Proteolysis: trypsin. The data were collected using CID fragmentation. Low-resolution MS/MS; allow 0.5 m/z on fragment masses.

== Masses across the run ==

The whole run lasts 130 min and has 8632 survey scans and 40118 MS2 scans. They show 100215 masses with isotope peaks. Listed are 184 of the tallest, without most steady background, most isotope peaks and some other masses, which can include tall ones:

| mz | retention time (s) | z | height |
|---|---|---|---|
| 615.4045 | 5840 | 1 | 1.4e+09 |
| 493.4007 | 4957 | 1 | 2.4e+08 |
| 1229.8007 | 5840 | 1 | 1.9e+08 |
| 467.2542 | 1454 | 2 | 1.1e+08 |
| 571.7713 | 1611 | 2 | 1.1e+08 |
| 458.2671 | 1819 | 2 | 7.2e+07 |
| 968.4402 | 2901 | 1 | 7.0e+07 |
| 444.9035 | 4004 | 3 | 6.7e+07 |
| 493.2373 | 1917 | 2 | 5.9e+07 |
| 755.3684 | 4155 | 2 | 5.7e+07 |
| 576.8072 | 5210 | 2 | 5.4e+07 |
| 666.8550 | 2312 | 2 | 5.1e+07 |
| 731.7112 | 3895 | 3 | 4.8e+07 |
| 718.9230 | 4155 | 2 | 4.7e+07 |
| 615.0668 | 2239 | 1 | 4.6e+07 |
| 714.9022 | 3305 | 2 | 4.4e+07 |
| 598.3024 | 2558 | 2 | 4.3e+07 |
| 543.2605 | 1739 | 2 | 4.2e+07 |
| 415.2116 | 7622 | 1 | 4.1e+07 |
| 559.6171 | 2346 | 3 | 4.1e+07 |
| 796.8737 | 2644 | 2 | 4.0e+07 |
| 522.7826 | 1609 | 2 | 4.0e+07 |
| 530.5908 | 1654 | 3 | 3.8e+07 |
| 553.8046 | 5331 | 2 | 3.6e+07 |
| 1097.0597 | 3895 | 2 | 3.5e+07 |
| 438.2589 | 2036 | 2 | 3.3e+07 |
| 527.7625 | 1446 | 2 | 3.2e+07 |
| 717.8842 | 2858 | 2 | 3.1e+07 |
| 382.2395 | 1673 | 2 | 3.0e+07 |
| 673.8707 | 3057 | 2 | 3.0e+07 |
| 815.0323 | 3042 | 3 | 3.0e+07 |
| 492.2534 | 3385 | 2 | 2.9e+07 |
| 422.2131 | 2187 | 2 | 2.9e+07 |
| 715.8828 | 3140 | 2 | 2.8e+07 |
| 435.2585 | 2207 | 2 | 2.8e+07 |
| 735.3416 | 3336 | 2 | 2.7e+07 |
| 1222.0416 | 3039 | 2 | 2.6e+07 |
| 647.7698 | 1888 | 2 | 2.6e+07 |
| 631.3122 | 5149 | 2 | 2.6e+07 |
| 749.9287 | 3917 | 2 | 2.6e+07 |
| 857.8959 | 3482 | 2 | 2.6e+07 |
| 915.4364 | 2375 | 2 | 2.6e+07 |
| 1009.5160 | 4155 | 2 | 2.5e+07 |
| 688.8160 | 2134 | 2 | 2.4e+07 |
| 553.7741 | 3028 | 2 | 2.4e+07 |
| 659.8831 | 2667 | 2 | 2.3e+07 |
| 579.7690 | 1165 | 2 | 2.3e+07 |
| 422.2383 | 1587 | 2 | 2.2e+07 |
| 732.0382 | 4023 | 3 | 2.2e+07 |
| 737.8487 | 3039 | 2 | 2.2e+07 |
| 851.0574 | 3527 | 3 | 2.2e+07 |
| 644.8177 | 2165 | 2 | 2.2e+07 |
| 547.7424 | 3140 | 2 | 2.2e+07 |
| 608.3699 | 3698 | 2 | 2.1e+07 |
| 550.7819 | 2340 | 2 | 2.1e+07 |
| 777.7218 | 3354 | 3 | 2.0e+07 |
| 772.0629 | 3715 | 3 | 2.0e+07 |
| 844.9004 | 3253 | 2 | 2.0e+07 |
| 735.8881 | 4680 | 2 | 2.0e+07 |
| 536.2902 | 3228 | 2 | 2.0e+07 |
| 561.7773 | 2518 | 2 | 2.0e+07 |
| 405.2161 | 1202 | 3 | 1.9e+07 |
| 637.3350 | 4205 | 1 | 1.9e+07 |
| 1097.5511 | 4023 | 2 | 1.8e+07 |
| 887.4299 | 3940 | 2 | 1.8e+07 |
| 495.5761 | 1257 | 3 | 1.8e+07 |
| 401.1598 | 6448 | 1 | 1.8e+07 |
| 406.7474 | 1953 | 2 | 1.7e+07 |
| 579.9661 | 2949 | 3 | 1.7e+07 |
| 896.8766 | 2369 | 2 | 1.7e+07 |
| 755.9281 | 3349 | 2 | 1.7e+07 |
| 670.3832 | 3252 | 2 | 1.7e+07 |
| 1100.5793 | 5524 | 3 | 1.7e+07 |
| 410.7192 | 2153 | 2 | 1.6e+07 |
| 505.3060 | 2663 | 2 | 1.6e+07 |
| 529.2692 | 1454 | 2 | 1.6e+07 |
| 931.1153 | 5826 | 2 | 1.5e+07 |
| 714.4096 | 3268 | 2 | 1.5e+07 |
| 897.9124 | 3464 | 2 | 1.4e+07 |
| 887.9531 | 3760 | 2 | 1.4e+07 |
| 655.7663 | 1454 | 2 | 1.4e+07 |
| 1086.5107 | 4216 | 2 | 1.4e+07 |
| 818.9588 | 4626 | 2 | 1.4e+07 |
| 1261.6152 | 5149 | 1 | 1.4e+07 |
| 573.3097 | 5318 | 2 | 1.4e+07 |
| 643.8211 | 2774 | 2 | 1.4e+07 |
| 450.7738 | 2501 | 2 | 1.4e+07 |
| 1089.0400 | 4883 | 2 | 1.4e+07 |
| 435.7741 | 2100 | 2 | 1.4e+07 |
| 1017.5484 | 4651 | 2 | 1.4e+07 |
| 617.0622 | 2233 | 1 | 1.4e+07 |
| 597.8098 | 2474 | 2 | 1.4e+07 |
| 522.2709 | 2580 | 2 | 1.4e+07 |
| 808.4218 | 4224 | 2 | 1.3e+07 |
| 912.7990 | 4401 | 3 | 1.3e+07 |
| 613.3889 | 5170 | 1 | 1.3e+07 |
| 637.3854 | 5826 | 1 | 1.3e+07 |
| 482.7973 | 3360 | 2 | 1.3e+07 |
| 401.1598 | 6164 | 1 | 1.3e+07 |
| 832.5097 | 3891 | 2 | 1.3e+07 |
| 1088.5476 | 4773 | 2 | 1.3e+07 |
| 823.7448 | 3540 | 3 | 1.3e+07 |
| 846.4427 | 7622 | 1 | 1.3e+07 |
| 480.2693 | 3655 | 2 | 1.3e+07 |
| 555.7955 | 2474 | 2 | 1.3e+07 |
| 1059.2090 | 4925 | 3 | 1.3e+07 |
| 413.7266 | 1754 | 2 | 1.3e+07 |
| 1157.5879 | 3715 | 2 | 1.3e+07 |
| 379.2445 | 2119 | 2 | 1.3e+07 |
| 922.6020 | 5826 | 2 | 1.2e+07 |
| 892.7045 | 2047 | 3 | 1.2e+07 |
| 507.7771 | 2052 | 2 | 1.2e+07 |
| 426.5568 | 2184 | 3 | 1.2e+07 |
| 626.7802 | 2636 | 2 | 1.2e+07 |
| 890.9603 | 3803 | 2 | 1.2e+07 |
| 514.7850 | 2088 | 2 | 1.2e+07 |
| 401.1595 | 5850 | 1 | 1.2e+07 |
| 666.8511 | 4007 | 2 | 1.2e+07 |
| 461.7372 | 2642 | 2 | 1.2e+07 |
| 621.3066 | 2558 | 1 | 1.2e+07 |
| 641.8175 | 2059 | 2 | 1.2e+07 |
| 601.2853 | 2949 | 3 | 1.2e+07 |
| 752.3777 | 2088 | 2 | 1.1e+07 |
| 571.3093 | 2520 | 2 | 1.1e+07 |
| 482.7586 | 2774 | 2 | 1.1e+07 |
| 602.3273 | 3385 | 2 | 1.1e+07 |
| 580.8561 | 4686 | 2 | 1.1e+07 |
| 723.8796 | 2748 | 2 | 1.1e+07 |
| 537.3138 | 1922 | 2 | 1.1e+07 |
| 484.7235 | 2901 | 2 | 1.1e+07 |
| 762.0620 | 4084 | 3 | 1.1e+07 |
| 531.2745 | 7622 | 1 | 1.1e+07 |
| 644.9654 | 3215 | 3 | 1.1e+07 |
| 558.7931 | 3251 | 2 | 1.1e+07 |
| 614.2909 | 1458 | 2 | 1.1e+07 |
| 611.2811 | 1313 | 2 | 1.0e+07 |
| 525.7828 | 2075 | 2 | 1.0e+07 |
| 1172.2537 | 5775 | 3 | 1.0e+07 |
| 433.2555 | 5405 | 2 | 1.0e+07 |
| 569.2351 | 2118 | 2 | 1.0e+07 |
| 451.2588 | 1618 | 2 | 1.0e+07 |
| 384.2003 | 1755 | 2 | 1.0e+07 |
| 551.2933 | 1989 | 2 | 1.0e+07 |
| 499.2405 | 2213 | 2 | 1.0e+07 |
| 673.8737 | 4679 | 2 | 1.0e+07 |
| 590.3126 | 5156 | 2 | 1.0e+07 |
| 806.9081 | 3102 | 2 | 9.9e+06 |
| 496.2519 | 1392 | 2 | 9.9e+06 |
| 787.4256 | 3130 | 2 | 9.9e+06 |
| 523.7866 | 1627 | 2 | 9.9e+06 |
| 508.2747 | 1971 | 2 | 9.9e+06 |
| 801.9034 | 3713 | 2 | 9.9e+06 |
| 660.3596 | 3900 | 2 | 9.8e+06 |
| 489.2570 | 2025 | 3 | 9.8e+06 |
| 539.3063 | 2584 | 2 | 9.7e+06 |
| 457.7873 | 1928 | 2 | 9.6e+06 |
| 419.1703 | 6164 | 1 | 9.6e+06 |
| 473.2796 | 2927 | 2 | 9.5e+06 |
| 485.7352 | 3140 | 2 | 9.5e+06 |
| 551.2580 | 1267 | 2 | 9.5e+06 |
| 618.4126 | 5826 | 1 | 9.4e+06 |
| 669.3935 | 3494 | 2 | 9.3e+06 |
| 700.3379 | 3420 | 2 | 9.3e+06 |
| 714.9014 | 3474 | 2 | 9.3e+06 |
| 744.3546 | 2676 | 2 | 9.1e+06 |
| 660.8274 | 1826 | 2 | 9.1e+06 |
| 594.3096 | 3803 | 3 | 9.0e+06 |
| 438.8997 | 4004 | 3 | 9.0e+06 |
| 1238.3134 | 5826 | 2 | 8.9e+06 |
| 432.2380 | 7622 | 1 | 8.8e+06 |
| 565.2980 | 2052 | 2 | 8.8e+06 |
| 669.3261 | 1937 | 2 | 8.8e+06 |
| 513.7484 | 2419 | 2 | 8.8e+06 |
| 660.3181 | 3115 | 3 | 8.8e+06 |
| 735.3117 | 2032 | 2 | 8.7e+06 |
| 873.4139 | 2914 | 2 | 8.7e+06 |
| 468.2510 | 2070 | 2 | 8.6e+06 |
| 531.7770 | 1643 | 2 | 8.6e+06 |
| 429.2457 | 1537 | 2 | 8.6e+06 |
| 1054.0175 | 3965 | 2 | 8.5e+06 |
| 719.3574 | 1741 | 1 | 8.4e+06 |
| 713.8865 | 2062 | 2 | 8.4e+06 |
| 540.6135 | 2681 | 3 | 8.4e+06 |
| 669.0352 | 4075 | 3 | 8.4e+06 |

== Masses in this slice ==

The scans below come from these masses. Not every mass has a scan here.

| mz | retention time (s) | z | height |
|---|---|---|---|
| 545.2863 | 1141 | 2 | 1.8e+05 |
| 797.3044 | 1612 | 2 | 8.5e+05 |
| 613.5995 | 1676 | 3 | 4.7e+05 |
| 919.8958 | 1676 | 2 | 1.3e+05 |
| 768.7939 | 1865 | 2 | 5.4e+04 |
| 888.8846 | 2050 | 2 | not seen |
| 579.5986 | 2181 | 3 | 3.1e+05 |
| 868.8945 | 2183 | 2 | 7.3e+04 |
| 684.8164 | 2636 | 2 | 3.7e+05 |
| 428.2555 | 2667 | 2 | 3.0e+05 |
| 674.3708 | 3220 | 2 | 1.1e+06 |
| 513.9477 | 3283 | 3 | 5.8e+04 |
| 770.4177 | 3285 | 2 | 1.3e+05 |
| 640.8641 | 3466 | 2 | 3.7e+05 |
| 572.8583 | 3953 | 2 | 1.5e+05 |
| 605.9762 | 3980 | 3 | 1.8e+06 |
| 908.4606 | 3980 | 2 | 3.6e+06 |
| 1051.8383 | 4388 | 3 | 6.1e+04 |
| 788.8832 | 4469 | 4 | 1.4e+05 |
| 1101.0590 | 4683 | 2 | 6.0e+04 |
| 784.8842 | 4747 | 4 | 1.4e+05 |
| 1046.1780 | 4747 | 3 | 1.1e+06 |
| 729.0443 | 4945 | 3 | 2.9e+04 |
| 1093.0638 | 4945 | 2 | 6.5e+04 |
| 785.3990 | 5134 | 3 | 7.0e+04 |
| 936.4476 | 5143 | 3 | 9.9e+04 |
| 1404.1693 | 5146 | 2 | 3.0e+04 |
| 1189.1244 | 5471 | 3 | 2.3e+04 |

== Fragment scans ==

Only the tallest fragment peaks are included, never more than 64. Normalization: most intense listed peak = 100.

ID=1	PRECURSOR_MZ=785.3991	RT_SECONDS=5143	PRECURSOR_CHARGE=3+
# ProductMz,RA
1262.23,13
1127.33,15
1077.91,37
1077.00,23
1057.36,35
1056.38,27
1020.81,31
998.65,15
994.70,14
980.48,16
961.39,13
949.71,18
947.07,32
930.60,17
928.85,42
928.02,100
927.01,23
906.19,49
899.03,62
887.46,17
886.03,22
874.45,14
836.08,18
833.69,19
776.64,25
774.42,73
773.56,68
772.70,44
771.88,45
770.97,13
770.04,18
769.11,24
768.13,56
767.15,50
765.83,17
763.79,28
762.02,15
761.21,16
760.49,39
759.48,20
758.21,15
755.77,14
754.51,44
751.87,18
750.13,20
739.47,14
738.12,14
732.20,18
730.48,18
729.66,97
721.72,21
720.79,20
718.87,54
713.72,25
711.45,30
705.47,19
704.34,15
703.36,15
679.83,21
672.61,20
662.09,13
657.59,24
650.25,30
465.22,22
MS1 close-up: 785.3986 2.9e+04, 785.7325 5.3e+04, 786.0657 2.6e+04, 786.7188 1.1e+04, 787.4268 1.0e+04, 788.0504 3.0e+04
Annotation: nothing assigned
Rank 1: none found

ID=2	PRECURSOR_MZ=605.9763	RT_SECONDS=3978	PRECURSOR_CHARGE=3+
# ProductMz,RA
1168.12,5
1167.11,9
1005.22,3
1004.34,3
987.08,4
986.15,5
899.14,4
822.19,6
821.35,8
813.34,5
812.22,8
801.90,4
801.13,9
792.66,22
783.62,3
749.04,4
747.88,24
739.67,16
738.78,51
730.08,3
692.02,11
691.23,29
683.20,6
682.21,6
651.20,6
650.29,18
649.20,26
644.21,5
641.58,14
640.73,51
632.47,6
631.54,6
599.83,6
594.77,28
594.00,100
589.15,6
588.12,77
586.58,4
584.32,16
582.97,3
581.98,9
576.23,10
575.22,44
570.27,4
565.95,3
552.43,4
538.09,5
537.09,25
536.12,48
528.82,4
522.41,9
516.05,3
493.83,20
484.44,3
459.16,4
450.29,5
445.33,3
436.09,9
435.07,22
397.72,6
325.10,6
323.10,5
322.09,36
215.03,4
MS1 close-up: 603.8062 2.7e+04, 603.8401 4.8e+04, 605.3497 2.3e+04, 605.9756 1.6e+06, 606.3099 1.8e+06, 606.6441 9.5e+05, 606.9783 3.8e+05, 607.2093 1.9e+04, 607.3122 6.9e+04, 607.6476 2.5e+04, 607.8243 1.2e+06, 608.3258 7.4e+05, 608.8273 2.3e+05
Annotation: 215.03 = b_2+ | 322.09 = y_2+ | 325.10 = y_5++ | 435.07 = y_3+ | 436.09 = y_3+ M+1 | 459.16 = b_9++ | 493.83 = y_8++ or b_10-H2O++ | 516.05 = b_5+ | 522.41 = y_9++ | 536.12 = y_4+ | 575.22 = b_11-H2O++ | 584.32 = b_11++ | 586.58 = y_10++ | 640.73 = b_12++ | 644.21 = b_6+ | 649.20 = y_5+ | 682.21 = b_13-H2O++ | 691.23 = b_13++ | 738.78 = b_14-H2O++ | 747.88 = b_14++ | 801.13 = y_14++ | 812.22 = y_6+ or b_8-H2O+ | 821.35 = b_15++ | 1004.34 = b_10+ | 1005.22 = b_10+ M+1
Rank 1: ITTAEQEGSSYLTLFR (99%)

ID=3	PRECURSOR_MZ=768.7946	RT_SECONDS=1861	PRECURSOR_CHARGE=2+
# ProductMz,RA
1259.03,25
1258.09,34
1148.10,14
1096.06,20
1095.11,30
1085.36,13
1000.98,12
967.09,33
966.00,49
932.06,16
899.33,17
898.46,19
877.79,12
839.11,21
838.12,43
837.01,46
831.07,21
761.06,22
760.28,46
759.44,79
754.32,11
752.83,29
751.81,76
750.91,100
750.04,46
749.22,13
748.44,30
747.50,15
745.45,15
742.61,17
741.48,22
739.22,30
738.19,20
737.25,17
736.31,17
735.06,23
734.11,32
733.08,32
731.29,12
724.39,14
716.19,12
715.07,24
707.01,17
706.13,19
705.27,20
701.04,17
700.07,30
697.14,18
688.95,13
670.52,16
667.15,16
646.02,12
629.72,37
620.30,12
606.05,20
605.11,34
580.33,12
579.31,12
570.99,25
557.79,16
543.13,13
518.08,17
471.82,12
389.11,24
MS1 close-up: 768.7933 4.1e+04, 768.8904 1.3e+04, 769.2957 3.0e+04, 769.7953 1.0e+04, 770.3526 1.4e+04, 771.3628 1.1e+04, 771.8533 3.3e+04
Annotation: 389.11 = y_4+ | 518.08 = y_5+ | 543.13 = a_4+ | 570.99 = b_4+ | 605.11 = y_6+ | 629.72 = y_11++ | 700.07 = b_5+ | 701.04 = b_5+ M+1 | 734.11 = y_7+ | 759.44 = precursor-H2O++ | 837.01 = y_8+ | 932.06 = b_7+ | 966.00 = y_9+ | 967.09 = y_9+ M+1 | 1095.11 = y_10+ | 1096.06 = y_10+ M+1 | 1148.10 = b_9+ | 1258.09 = y_11+ | 1259.03 = y_11+ M+1
Rank 1: YDYEECESEGANK (99%)

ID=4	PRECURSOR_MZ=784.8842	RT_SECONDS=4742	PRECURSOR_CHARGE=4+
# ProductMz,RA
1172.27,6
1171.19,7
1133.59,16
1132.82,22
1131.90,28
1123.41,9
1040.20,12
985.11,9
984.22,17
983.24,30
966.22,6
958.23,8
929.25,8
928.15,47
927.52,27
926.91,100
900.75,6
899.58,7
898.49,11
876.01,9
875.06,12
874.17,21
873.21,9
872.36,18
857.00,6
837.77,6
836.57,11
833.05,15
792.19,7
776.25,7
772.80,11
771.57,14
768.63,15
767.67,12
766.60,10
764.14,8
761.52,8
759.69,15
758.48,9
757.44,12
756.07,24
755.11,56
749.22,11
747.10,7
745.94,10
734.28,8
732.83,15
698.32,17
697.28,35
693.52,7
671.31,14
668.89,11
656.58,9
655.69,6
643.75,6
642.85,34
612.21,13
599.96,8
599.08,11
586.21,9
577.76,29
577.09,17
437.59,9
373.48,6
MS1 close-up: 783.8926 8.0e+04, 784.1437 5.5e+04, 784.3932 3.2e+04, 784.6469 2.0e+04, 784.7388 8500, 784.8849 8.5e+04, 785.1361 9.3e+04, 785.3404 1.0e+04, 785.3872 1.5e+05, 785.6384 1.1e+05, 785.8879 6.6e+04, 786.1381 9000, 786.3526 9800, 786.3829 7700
Annotation: 642.85 = b_11++ | 668.89 = y_11++ | 697.28 = y_12++ | 732.83 = y_13++ | 755.11 = y_21+++ or y_6+ | 768.63 = y_14++ | 833.05 = y_15++ | 872.36 = b_16++ | 898.49 = y_16++ | 926.91 = y_17++ | 983.24 = y_18++ | 1040.20 = y_19++
Rank 1: C(+57.02)PEVLFQPSLIGMEAAGIHETTYNSIMK (70%); else C(+57.02)PEVLFQPSIIGMEAAGIHETTYNSIMK (30%)
Mass alone cannot separate the I and L versions.

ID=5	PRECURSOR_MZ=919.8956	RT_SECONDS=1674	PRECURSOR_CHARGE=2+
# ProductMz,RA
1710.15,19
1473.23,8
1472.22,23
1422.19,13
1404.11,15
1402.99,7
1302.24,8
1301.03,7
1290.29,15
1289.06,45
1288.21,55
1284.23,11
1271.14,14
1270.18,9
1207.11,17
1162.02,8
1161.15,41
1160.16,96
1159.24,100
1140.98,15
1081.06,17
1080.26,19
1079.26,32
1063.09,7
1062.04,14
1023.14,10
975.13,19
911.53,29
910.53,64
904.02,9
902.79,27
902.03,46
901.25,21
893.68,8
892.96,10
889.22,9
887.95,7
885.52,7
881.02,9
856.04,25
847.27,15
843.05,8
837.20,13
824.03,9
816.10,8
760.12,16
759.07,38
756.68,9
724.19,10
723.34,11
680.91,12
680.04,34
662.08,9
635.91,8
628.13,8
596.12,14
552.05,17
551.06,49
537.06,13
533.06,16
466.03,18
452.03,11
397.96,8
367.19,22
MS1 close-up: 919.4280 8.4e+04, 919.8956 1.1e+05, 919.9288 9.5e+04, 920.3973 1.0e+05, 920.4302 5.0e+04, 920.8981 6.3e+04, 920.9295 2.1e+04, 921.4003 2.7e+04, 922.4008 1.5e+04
Annotation: 452.03 = y_4+ | 533.06 = b_5-H2O+ | 551.06 = b_5+ | 552.05 = b_5+ M+1 | 596.12 = y_6+ | 662.08 = b_6-H2O+ | 680.04 = b_6+ | 680.91 = b_6+ M+1 | 759.07 = y_7+ | 910.53 = precursor-H2O++ | 975.13 = y_9+ | 1080.26 = b_10+ | 1159.24 = y_11+ | 1288.21 = y_12+ | 1289.06 = y_12+ M+1
Rank 1: KSGYDEPSSEYGSGYGR (99%)

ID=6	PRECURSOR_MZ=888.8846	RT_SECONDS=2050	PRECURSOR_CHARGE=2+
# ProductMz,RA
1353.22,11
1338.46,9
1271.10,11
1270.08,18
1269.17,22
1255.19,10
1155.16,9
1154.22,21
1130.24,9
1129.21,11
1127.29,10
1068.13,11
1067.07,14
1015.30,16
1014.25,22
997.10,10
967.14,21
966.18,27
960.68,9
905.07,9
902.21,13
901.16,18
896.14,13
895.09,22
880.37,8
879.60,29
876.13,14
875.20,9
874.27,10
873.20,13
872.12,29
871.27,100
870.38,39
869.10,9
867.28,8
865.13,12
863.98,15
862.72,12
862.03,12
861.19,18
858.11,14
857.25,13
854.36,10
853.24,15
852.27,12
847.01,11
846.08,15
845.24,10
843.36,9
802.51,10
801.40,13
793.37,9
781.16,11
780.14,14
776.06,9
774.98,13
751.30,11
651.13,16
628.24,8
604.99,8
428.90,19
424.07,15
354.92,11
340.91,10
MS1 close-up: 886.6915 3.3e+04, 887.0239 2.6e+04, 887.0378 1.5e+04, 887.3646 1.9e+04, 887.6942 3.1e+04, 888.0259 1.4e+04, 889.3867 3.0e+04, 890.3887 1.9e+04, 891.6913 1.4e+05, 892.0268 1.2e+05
Annotation: 424.07 = y_3+ | 604.99 = b_6-H2O+ | 651.13 = y_5+ | 751.30 = y_13++ | 780.14 = y_6+ | 845.24 = y_15++ | 879.60 = precursor-H2O++ | 895.09 = y_7+ | 896.14 = y_7+ M+1 | 966.18 = y_8+ | 967.14 = y_8+ M+1 | 997.10 = b_10+ | 1067.07 = y_9+ | 1068.13 = y_9+ M+1 | 1154.22 = y_10+ | 1155.16 = y_10+ M+1 | 1269.17 = y_11+ | 1270.08 = y_11+ M+1 | 1353.22 = b_13+
Rank 1: SSTTMDSTADENLNYK (99%)

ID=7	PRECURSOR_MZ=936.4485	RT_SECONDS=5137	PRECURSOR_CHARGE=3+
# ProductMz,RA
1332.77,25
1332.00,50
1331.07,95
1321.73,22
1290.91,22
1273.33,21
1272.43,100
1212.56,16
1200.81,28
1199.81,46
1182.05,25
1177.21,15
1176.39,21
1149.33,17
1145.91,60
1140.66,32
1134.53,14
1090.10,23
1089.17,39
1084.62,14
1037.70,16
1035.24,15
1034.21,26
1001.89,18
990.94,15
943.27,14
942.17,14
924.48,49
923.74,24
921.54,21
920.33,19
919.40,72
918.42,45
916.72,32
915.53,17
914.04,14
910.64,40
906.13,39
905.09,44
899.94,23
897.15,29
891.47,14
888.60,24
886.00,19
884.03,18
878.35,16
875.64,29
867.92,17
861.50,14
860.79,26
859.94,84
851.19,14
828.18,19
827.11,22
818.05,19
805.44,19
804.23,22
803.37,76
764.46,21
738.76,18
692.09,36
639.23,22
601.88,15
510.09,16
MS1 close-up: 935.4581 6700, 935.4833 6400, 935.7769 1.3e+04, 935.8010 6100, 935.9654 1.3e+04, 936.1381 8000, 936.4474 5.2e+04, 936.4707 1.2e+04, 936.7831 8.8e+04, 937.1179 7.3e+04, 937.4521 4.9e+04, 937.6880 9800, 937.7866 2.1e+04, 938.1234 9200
Annotation: 601.88 = y_10++ | 639.23 = y_5+ | 738.76 = b_15++ | 803.37 = b_16++ | 859.94 = b_17++ | 924.48 = b_18-H2O++ or y_8-H2O+ | 990.94 = b_19++ | 1140.66 = b_22-H2O++ | 1199.81 = b_23++ | 1331.07 = b_25++
Rank 1: IGVSSFSGPDGPFEVEIFDSTETYVK (90%)

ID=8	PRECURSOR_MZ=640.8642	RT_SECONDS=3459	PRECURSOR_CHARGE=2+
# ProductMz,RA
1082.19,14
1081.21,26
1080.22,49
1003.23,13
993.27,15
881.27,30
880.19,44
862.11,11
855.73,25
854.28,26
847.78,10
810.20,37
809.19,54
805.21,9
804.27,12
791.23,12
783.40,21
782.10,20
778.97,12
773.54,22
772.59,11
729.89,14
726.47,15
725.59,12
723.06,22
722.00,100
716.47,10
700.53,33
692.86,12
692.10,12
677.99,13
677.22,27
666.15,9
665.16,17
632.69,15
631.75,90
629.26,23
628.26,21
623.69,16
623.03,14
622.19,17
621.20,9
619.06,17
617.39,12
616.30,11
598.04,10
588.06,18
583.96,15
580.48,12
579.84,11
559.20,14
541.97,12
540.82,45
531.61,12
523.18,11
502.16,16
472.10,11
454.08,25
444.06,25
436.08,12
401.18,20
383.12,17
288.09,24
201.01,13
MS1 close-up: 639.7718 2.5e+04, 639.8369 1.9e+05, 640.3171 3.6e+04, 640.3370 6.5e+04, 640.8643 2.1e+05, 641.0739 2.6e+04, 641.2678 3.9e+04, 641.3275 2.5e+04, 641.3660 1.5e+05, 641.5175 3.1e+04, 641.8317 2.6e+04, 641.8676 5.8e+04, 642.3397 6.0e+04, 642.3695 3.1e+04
Annotation: 201.01 = b_2+ | 288.09 = y_2+ or b_3+ | 383.12 = b_4-H2O+ or y_3-H2O+ | 401.18 = y_3+ or b_4+ | 444.06 = a_5+ | 454.08 = b_5-H2O+ | 472.10 = b_5+ | 502.16 = y_4+ | 540.82 = y_10++ | 559.20 = b_6+ | 598.04 = b_7-H2O+ | 616.30 = b_7+ | 631.75 = precursor-H2O++ | 665.16 = y_5+ | 666.15 = y_5+ M+1 | 722.00 = y_6+ | 723.06 = y_6+ M+1 | 791.23 = y_7-H2O+ | 809.19 = y_7+ | 862.11 = b_9-H2O+ or y_8-H2O+ | 880.19 = y_8+ or b_9+ | 993.27 = y_9+ or b_10+ | 1080.22 = y_10+ | 1081.21 = y_10+ M+1
Rank 1: TVSLASGYTLLR (99%)

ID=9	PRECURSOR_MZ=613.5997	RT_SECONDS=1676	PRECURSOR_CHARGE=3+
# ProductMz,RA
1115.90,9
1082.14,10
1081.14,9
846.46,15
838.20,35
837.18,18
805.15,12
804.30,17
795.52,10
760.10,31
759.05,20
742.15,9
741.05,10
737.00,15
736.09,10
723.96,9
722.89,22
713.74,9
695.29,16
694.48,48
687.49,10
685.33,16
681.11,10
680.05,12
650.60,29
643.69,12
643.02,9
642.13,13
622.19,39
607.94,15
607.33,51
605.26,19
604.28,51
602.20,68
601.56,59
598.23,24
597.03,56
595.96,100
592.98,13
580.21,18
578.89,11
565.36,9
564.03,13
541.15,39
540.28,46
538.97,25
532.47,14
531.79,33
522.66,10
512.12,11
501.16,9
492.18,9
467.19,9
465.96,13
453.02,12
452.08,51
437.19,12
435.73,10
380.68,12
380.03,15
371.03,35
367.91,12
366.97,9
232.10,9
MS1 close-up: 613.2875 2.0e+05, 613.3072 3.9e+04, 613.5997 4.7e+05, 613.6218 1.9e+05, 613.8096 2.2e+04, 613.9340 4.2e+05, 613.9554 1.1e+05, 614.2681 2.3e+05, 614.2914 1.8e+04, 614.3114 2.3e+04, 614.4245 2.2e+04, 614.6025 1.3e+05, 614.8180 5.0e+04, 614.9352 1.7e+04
Same neutral mass as scan 5, in a different charge state and at about the same time. Recurring here: scan 5's b_6+, y_4+, y_6+ and y_7+.
Annotation: 232.10 = y_2+ | 380.03 = y_7++ or b_7-H2O++ | 452.08 = y_4+ | 453.02 = y_4+ M+1 | 531.79 = y_10++ | 538.97 = y_5+ | 540.28 = b_10++ | 580.21 = y_11++ | 595.96 = y_6+ | 607.33 = precursor-H2O+++ | 622.19 = b_11++ | 650.60 = b_12++ | 680.05 = b_6+ | 694.48 = b_13++ | 713.74 = b_14-H2O++ | 722.89 = b_14++ | 741.05 = y_7-H2O+ | 759.05 = y_7+ | 760.10 = b_7-NH3+ | 804.30 = b_15++
Rank 1: KSGYDEPSSEYGSGYGR (99%)

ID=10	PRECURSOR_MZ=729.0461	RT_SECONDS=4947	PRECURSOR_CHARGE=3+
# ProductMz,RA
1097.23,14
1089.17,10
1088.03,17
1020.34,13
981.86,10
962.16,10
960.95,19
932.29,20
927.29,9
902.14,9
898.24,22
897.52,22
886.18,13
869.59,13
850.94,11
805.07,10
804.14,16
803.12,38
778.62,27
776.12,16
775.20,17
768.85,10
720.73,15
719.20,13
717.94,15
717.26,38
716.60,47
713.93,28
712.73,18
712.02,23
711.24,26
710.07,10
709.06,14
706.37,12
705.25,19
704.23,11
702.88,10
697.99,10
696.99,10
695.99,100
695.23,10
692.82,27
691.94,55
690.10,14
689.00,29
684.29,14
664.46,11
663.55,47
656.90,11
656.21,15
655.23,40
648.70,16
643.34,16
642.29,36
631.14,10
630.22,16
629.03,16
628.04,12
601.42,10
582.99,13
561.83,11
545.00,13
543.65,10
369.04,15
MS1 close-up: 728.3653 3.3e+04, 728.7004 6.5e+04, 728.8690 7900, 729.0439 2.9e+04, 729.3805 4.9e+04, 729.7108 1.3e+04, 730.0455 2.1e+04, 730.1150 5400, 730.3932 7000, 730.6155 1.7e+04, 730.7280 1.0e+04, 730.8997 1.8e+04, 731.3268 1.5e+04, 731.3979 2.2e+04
Annotation: 642.29 = b_11++ | 689.00 = y_6+ | 690.10 = y_6+ M+1 | 691.94 = b_12++ | 803.12 = y_7+ | 804.14 = y_7+ M+1 | 902.14 = y_8+ | 1097.23 = b_10+
Rank 1: MLAVLDNNILWVNPDC(+57.02)GLK (90%)

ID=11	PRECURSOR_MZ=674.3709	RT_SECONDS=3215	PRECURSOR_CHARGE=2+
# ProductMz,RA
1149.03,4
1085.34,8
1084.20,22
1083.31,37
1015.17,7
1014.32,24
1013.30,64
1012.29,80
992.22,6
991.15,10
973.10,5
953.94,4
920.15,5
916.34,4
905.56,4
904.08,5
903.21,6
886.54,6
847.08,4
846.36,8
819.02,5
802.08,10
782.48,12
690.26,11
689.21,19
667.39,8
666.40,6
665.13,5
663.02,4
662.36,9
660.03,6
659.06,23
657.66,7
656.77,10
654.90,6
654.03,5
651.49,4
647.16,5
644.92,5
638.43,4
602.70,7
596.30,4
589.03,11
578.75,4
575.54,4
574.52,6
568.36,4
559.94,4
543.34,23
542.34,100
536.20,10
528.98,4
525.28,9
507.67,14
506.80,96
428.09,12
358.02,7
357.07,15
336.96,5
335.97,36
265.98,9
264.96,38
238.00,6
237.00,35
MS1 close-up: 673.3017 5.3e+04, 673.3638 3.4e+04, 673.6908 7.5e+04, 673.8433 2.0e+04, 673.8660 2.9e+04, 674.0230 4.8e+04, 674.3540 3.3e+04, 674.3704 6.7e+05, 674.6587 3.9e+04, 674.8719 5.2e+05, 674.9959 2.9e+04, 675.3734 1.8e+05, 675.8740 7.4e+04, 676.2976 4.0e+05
Annotation: 237.00 = a_2+ | 264.96 = b_2+ | 335.97 = b_3+ | 357.07 = y_3+ | 428.09 = y_4+ | 506.80 = y_9++ | 542.34 = y_10++ | 659.06 = b_6+ | 660.03 = b_6+ M+1 | 665.13 = precursor-H2O++ | 689.21 = y_6+ | 690.26 = y_6+ M+1 | 802.08 = y_7+ | 819.02 = b_7+ | 920.15 = b_8+ | 991.15 = b_9+ | 992.22 = b_9+ M+1 | 1012.29 = y_9+ | 1013.30 = y_9+ M+1 | 1083.31 = y_10+ | 1084.20 = y_10+ M+1
Rank 1: TYAPLLC(+57.02)TAPIK (99%)

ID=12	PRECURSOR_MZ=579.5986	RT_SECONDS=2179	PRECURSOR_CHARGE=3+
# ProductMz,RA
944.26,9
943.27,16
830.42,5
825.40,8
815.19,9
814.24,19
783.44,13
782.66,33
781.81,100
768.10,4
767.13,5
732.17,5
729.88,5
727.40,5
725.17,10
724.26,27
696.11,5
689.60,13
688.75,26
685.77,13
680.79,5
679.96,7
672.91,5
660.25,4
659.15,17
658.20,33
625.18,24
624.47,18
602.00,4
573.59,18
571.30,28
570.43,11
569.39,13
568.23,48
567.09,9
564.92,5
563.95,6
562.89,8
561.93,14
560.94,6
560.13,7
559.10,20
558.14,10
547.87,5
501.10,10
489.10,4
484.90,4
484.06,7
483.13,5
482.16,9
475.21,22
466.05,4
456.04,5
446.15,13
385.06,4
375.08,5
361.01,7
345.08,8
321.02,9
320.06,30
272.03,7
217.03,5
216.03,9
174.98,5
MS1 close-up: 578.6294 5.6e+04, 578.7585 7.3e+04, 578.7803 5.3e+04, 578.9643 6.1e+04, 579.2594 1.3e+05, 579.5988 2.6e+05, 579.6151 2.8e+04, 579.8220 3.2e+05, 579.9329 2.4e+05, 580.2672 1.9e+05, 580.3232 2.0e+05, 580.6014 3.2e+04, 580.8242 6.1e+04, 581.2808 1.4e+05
Annotation: 272.03 = b_3-H2O+ | 361.01 = b_4+ | 475.21 = y_7++ | 489.10 = b_5+ | 568.23 = y_8++ | 625.18 = y_9++ | 688.75 = y_10++ | 724.26 = y_11++ | 781.81 = b_13++ or y_12++ | 825.40 = y_13++
Rank 1: SSDAQIWYNHC(+57.02)TVR (99%)

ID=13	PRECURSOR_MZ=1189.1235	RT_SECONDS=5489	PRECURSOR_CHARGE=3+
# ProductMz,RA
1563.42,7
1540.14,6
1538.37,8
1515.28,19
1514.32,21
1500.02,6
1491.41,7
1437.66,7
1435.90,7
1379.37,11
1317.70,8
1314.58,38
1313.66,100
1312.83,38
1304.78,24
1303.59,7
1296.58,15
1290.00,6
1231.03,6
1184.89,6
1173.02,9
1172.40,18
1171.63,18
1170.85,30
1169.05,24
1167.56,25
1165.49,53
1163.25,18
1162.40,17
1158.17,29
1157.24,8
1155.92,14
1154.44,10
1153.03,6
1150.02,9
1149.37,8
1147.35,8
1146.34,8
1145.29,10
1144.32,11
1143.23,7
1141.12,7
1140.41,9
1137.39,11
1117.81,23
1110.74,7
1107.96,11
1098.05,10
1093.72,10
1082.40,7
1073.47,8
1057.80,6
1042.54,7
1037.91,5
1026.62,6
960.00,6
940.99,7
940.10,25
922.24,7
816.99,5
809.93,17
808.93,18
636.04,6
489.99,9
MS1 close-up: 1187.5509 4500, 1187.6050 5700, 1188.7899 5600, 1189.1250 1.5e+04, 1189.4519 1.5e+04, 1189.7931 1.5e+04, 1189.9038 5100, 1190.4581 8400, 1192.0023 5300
Annotation: nothing assigned
Rank 1: unassigned

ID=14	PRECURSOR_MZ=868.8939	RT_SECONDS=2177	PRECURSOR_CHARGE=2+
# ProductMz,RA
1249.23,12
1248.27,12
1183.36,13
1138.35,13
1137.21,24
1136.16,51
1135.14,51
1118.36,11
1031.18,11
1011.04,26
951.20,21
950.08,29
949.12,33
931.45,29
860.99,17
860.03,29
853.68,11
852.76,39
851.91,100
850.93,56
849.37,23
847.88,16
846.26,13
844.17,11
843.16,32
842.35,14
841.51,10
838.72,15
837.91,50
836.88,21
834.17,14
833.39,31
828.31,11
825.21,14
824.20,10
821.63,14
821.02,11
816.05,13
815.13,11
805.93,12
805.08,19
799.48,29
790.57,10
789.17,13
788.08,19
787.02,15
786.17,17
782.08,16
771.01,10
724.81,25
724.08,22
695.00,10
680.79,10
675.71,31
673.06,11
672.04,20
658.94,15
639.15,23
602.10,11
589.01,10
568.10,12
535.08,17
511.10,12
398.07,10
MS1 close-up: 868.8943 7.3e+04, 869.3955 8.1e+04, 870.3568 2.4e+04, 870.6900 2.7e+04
The same neutral mass as scan 12, in a different charge state and at about the same time. Recurring here: scan 12's y_8++, y_11++ and y_13++.
Annotation: 535.08 = y_4+ | 568.10 = y_8++ | 602.10 = b_6+ | 672.04 = y_5+ | 673.06 = y_5+ M+1 | 724.08 = y_11++ | 786.17 = y_6+ | 788.08 = b_7+ | 825.21 = y_13++ | 949.12 = y_7+ | 1135.14 = y_8+ | 1248.27 = y_9+
Rank 1: SSDAQIWYNHC(+57.02)TVR (99%)

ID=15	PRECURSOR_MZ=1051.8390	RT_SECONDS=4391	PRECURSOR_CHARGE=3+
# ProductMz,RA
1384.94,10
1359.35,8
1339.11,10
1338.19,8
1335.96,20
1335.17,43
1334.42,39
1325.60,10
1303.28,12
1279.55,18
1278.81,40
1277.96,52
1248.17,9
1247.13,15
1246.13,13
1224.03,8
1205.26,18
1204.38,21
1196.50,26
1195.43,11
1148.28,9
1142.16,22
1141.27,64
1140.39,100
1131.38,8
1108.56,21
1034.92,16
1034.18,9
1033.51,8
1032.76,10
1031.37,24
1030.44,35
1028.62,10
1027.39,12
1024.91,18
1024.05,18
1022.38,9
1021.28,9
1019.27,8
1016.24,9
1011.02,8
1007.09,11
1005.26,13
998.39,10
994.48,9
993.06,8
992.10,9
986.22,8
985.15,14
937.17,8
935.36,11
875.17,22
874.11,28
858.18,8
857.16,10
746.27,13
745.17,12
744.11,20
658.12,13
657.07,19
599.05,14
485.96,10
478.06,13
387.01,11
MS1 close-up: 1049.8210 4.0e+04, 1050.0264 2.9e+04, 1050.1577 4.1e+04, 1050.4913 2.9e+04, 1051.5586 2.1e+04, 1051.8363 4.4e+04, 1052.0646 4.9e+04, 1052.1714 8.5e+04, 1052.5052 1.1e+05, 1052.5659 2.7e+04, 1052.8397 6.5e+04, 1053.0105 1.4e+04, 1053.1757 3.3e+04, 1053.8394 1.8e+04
Annotation: 387.01 = b_3+ | 746.27 = b_6+ | 935.36 = y_17++ | 992.10 = y_18++ | 1030.44 = a_9+ | 1034.18 = b_19++ | 1131.38 = y_21-H2O++ | 1140.39 = y_21++ or b_21-H2O++ | 1277.96 = y_23++ | 1334.42 = y_24++ | 1339.11 = b_24++
Rank 1: C(+57.02)PEVLFQPSLIGM(+15.99)EAAGIHETTYN(+0.98)SIMK (50%); else C(+57.02)PEVLFQPSIIGM(+15.99)EAAGIHETTYN(+0.98)SIMK (25%)
Mass alone cannot separate the I and L versions.

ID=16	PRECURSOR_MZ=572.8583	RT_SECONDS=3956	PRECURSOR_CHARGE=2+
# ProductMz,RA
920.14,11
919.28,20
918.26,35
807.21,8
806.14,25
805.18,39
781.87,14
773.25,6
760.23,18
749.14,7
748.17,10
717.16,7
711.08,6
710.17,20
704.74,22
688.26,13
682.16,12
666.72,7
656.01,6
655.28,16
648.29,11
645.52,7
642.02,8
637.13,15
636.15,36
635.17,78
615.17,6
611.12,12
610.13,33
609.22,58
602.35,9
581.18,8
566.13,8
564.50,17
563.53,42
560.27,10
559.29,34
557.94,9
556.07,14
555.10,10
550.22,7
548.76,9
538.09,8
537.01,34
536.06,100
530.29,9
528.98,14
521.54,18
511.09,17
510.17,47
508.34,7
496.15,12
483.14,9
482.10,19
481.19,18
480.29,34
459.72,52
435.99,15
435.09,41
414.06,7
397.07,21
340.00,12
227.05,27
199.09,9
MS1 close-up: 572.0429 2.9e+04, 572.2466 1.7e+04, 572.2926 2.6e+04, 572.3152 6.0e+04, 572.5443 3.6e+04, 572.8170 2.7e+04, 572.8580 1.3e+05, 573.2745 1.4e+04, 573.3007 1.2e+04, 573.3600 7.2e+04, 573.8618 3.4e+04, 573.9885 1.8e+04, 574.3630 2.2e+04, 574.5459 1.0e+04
Annotation: 227.05 = b_2+ | 340.00 = b_3+ | 397.07 = b_4+ | 435.09 = y_3+ | 435.99 = y_3+ M+1 | 459.72 = y_8++ | 510.17 = b_5+ | 511.09 = b_5+ M+1 | 536.06 = y_4+ | 537.01 = y_4+ M+1 | 563.53 = precursor-H2O++ | 581.18 = a_6+ | 609.22 = b_6+ | 635.17 = y_5+ | 636.15 = y_5+ M+1 | 710.17 = b_7+ | 711.08 = b_7+ M+1 | 748.17 = y_6+ | 805.18 = y_7+ | 806.14 = y_7+ M+1 | 918.26 = y_8+ | 919.28 = y_8+ M+1
Rank 1: LLLGLVTPYR (99%)

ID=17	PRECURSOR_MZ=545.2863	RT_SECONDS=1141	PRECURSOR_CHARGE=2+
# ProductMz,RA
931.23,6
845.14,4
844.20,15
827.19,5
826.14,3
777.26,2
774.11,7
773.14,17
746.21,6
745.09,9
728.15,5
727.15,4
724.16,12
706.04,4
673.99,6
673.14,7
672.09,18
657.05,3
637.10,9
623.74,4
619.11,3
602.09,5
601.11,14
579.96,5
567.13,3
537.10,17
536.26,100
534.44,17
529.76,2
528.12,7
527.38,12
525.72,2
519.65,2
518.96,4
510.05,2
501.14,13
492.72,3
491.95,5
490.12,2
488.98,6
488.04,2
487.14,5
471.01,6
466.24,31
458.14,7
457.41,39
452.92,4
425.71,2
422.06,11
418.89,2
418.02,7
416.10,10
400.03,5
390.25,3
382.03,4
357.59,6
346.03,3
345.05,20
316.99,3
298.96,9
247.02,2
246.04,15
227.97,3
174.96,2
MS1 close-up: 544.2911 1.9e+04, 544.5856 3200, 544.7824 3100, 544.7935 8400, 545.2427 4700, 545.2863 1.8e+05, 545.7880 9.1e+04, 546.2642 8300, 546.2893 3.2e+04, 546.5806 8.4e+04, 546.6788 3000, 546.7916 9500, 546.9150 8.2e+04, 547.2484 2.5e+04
Annotation: 174.96 = y_1+ | 246.04 = y_2+ or b_3+ | 298.96 = b_4-H2O+ | 316.99 = b_4+ | 345.05 = y_3+ | 400.03 = b_5-H2O+ | 416.10 = y_4+ | 418.02 = b_5+ | 418.89 = b_5+ M+1 | 466.24 = y_10++ | 471.01 = b_6-H2O+ | 487.14 = y_5+ | 488.98 = b_6+ | 490.12 = b_6+ M+1 | 536.26 = precursor-H2O++ | 601.11 = y_6+ | 602.09 = y_6+ M+1 | 657.05 = b_8-NH3+ | 672.09 = y_7+ | 673.14 = y_7+ M+1 | 727.15 = b_9-H2O+ | 728.15 = b_9-NH3+ | 745.09 = b_9+ | 773.14 = y_8+ | 774.11 = y_8+ M+1 | 844.20 = y_9+ or b_10+ | 931.23 = y_10+
Rank 1: SASATANAAVAR (99%)

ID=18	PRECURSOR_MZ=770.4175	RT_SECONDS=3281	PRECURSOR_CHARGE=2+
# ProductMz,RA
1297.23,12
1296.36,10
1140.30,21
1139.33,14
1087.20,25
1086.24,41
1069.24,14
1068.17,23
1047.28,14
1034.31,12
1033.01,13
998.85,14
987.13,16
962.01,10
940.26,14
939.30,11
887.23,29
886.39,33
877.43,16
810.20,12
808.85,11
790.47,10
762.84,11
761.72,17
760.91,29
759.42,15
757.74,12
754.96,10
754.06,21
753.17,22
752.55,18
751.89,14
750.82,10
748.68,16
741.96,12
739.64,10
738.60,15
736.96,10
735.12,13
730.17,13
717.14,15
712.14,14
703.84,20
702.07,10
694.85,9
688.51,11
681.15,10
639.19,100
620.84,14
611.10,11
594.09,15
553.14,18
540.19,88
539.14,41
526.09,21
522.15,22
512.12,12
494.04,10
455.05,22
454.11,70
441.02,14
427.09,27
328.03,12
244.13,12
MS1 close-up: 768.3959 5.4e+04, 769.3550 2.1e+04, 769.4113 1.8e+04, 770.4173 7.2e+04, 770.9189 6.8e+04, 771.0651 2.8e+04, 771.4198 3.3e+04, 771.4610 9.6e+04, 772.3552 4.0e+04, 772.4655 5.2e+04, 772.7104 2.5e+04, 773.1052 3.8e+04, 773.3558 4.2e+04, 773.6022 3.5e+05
Annotation: 244.13 = y_2+ | 454.11 = y_4+ | 455.05 = y_4+ M+1 | 553.14 = y_5+ | 681.15 = y_6+ | 712.14 = b_7-H2O+ | 730.17 = b_7+ | 810.20 = y_7+ | 939.30 = y_8+ | 987.13 = b_9+ | 1086.24 = b_10+ | 1087.20 = b_10+ M+1 | 1139.33 = y_10+ | 1296.36 = b_12+
Rank 1: ETAVSLEEQVPLPK (99%)

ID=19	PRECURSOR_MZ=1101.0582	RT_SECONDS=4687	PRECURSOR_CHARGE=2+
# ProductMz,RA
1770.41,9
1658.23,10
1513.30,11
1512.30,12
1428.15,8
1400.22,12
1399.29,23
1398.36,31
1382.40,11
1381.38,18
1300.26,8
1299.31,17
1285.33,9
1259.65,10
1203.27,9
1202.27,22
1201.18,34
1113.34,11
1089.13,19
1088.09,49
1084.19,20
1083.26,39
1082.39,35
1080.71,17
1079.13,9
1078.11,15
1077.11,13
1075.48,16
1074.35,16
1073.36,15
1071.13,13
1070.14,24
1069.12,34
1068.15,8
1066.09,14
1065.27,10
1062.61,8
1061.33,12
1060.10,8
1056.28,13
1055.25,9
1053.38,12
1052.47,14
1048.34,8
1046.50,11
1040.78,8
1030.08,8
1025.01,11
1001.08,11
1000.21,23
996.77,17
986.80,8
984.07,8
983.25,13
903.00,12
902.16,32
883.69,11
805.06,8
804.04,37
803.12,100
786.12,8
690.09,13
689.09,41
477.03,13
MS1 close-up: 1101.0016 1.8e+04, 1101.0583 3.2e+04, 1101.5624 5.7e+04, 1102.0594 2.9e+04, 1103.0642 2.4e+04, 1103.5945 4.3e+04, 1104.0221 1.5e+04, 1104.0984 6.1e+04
Compared with scan 10, this peptide measures about 15.99 Da heavier. The peaks in common include that scan's y_6+, y_7+ and y_8+. Shifted by that mass: that scan's b_10+ to 1113.34.
Annotation: 477.03 = y_4+ | 689.09 = y_6+ | 690.09 = y_6+ M+1 | 786.12 = y_7-NH3+ | 803.12 = y_7+ | 804.04 = y_7+ M+1 | 902.16 = y_8+ | 903.00 = y_8+ M+1 | 983.25 = b_9-NH3+ | 984.07 = b_9-NH3+ M+1 | 1000.21 = b_9+ | 1001.08 = b_9+ M+1 | 1088.09 = y_9+ | 1089.13 = y_9+ M+1 | 1113.34 = b_10+ | 1201.18 = y_10+ | 1202.27 = y_10+ M+1 | 1299.31 = b_11+ | 1300.26 = b_11+ M+1 | 1381.38 = b_12-NH3+ | 1382.40 = b_12-NH3+ M+1 | 1398.36 = b_12+ | 1399.29 = b_12+ M+1 | 1512.30 = b_13+ | 1513.30 = b_13+ M+1 | 1770.41 = y_15+
Rank 1: M(+15.99)LAVLDNNILWVNPDC(+57.02)GLK (90%)

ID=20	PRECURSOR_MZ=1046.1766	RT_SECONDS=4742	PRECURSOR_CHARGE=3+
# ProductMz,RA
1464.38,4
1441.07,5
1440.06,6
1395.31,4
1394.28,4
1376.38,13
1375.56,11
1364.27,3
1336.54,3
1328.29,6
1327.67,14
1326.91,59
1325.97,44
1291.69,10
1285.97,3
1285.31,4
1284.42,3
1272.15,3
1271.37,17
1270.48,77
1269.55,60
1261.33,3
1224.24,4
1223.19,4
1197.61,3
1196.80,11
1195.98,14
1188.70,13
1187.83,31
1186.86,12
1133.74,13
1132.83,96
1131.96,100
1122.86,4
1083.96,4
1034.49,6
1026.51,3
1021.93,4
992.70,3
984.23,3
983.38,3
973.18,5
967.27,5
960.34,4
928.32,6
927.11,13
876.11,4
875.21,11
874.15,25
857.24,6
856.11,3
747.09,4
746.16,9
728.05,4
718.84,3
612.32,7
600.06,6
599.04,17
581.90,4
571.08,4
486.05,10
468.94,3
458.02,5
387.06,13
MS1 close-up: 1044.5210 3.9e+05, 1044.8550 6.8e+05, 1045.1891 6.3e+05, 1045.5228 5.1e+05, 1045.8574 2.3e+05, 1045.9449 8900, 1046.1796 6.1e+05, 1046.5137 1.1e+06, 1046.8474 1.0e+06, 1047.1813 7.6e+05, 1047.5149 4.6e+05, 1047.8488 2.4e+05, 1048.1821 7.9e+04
Annotation: 387.06 = b_3+ | 486.05 = b_4+ | 599.04 = b_5+ | 600.06 = b_5+ M+1 | 746.16 = b_6+ | 747.09 = b_6+ M+1 | 857.24 = b_7-NH3+ | 874.15 = b_7+ | 875.21 = b_7+ M+1 | 927.11 = y_17++ | 983.38 = y_18++ | 1131.96 = y_21++ | 1186.86 = y_22-H2O++ | 1195.98 = y_22++ | 1269.55 = y_23++ | 1284.42 = b_11+ | 1325.97 = y_24++ | 1336.54 = y_11+ | 1375.56 = y_25++ or y_12-H2O+ | 1376.38 = y_12-NH3+ | 1440.06 = y_26++
Rank 1: C(+57.02)PEVLFQPSLIGMEAAGIHETTYNSIMK (65%); else C(+57.02)PEVLFQPSIIGMEAAGIHETTYNSIMK (25%)
Mass alone cannot separate the I and L versions.

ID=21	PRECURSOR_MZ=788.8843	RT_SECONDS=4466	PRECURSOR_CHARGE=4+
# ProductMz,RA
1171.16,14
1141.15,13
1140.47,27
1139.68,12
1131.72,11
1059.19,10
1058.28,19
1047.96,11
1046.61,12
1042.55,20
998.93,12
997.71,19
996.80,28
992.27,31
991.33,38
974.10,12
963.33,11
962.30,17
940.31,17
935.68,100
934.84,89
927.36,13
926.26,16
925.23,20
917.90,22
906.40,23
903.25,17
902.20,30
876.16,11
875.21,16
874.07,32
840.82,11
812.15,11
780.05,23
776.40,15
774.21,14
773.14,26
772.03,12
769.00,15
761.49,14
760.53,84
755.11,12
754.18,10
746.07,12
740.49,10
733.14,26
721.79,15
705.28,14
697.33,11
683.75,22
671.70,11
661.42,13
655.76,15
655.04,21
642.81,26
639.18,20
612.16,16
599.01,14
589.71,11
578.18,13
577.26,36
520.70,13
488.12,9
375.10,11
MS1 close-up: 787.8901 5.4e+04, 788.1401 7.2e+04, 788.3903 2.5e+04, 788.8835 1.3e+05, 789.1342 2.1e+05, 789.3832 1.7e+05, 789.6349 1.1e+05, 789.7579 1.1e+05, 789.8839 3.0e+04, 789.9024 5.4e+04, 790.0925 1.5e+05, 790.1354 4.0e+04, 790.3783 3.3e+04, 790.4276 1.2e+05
Annotation: 760.53 = y_21+++ | 776.40 = y_14++ | 840.82 = y_15++ | 906.40 = y_16++ | 934.84 = y_17++ | 991.33 = y_18++ | 1047.96 = y_19++ | 1141.15 = b_21++
Rank 1: C(+57.02)PEVLFQPSLIGMEAAGIHETTYNSIM(+15.99)K (55%); else C(+57.02)PEVLFQPSIIGMEAAGIHETTYNSIM(+15.99)K (25%); else C(+57.02)PEVLFQPSIIGM(+15.99)EAAGIHETTYNSIMK (5%)

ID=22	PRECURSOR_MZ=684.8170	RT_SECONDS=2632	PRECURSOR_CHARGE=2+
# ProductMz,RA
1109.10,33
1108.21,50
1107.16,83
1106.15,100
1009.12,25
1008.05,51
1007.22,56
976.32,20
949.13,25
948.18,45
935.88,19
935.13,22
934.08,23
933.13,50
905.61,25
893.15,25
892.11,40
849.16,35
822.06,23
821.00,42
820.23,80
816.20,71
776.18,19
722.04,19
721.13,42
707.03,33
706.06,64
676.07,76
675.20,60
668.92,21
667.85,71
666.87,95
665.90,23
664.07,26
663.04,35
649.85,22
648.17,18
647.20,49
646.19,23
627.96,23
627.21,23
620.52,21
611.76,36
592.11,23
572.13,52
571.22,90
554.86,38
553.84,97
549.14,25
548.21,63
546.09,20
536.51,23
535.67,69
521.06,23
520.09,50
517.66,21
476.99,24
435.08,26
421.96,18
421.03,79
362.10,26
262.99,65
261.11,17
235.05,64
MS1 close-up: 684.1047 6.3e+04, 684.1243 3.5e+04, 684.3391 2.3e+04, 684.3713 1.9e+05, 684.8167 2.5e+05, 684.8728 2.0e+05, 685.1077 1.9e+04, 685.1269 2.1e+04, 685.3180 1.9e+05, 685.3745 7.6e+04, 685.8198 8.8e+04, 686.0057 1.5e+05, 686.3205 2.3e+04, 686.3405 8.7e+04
Annotation: 235.05 = a_2+ | 261.11 = y_2+ | 262.99 = b_2+ | 362.10 = b_3+ | 421.03 = y_3+ | 421.96 = y_3+ M+1 | 476.99 = b_4+ | 520.09 = y_4+ | 521.06 = y_4+ M+1 | 553.84 = y_9++ | 663.04 = b_6+ | 706.06 = y_5+ | 707.03 = y_5+ M+1 | 849.16 = b_7+ | 892.11 = y_7+ | 893.15 = y_7+ M+1 | 948.18 = b_8+ | 949.13 = b_8+ M+1 | 1007.22 = y_8+ | 1106.15 = y_9+ | 1107.16 = y_9+ M+1
Rank 1: YVVDGEWVC(+57.02)NK (99%)

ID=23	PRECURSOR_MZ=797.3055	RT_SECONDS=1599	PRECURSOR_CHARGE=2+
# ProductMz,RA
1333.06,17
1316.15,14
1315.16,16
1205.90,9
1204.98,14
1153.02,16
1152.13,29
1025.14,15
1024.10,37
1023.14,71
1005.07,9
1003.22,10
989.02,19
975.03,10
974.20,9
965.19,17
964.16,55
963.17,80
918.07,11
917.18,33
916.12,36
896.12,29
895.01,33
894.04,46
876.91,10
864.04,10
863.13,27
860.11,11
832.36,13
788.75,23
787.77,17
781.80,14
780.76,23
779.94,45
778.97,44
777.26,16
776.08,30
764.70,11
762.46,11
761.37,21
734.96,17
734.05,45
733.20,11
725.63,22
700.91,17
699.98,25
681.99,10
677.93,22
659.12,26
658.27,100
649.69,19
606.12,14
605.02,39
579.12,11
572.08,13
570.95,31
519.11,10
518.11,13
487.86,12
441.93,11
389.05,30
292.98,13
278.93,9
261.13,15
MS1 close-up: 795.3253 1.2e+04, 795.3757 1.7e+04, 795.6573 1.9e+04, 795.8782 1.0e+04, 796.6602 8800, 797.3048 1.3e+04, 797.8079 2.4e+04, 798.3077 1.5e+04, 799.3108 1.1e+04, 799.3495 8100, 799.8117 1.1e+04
Against scan 3, this peptide measures about 57.02 Da heavier. The peaks in common include scan 3's b_4+, b_5+, y_4+, y_5+, y_6+ and y_7+. Moved by the same mass, divided by the ion's charge: that scan's b_7+ to 989.02, y_8+ to 894.04, y_9+ to 1023.14, y_10+ to 1152.13, y_11++ to 658.27.
Annotation: 278.93 = b_2+ | 389.05 = y_4+ | 441.93 = b_3+ | 518.11 = y_5+ | 570.95 = b_4+ | 572.08 = b_4+ M+1 | 605.02 = y_6+ | 606.12 = y_6+ M+1 | 658.27 = y_11++ | 681.99 = b_5-H2O+ | 699.98 = b_5+ | 734.05 = y_7+ | 734.96 = y_7+ M+1 | 860.11 = b_6+ | 894.04 = y_8+ | 895.01 = y_8+ M+1 | 989.02 = b_7+ | 1023.14 = y_9+ | 1024.10 = y_9+ M+1 | 1152.13 = y_10+ | 1153.02 = y_10+ M+1 | 1315.16 = b_11-H2O+ or y_11+
Rank 1: YDYEEC(+57.02)ESEGANK (99%)

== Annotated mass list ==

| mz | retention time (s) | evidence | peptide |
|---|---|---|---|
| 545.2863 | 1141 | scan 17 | SASATANAAVAR |
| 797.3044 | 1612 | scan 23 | YDYEEC(+57.02)ESEGANK |
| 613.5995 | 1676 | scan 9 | KSGYDEPSSEYGSGYGR |
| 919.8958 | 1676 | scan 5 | KSGYDEPSSEYGSGYGR |
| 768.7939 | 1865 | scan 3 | YDYEECESEGANK |
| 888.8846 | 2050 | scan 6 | SSTTMDSTADENLNYK |
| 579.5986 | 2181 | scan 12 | SSDAQIWYNHC(+57.02)TVR |
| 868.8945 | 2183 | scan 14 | SSDAQIWYNHC(+57.02)TVR |
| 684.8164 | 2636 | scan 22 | YVVDGEWVC(+57.02)NK |
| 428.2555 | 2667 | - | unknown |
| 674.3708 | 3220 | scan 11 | TYAPLLC(+57.02)TAPIK |
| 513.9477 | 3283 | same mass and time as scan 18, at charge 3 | ETAVSLEEQVPLPK |
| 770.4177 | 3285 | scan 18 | ETAVSLEEQVPLPK |
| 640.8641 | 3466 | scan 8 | TVSLASGYTLLR |
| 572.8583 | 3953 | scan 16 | LLLGLVTPYR |
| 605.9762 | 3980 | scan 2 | ITTAEQEGSSYLTLFR |
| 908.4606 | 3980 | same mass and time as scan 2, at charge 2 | ITTAEQEGSSYLTLFR |
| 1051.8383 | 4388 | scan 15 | C(+57.02)PEVLFQPSLIGM(+15.99)EAAGIHETTYN(+0.98)SIMK (uncertain) |
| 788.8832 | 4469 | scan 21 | C(+57.02)PEVLFQPSLIGMEAAGIHETTYNSIM(+15.99)K (site uncertain) |
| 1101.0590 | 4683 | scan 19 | M(+15.99)LAVLDNNILWVNPDC(+57.02)GLK |
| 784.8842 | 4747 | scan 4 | C(+57.02)PEVLFQPSLIGMEAAGIHETTYNSIMK (I or L uncertain) |
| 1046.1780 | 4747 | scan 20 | C(+57.02)PEVLFQPSLIGMEAAGIHETTYNSIMK (I or L uncertain) |
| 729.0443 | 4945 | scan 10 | MLAVLDNNILWVNPDC(+57.02)GLK |
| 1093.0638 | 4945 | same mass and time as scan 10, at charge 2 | MLAVLDNNILWVNPDC(+57.02)GLK |
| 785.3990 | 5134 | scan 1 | unknown |
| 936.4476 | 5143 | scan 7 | IGVSSFSGPDGPFEVEIFDSTETYVK |
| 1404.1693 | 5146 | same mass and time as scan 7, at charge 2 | IGVSSFSGPDGPFEVEIFDSTETYVK |
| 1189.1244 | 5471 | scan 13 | unknown |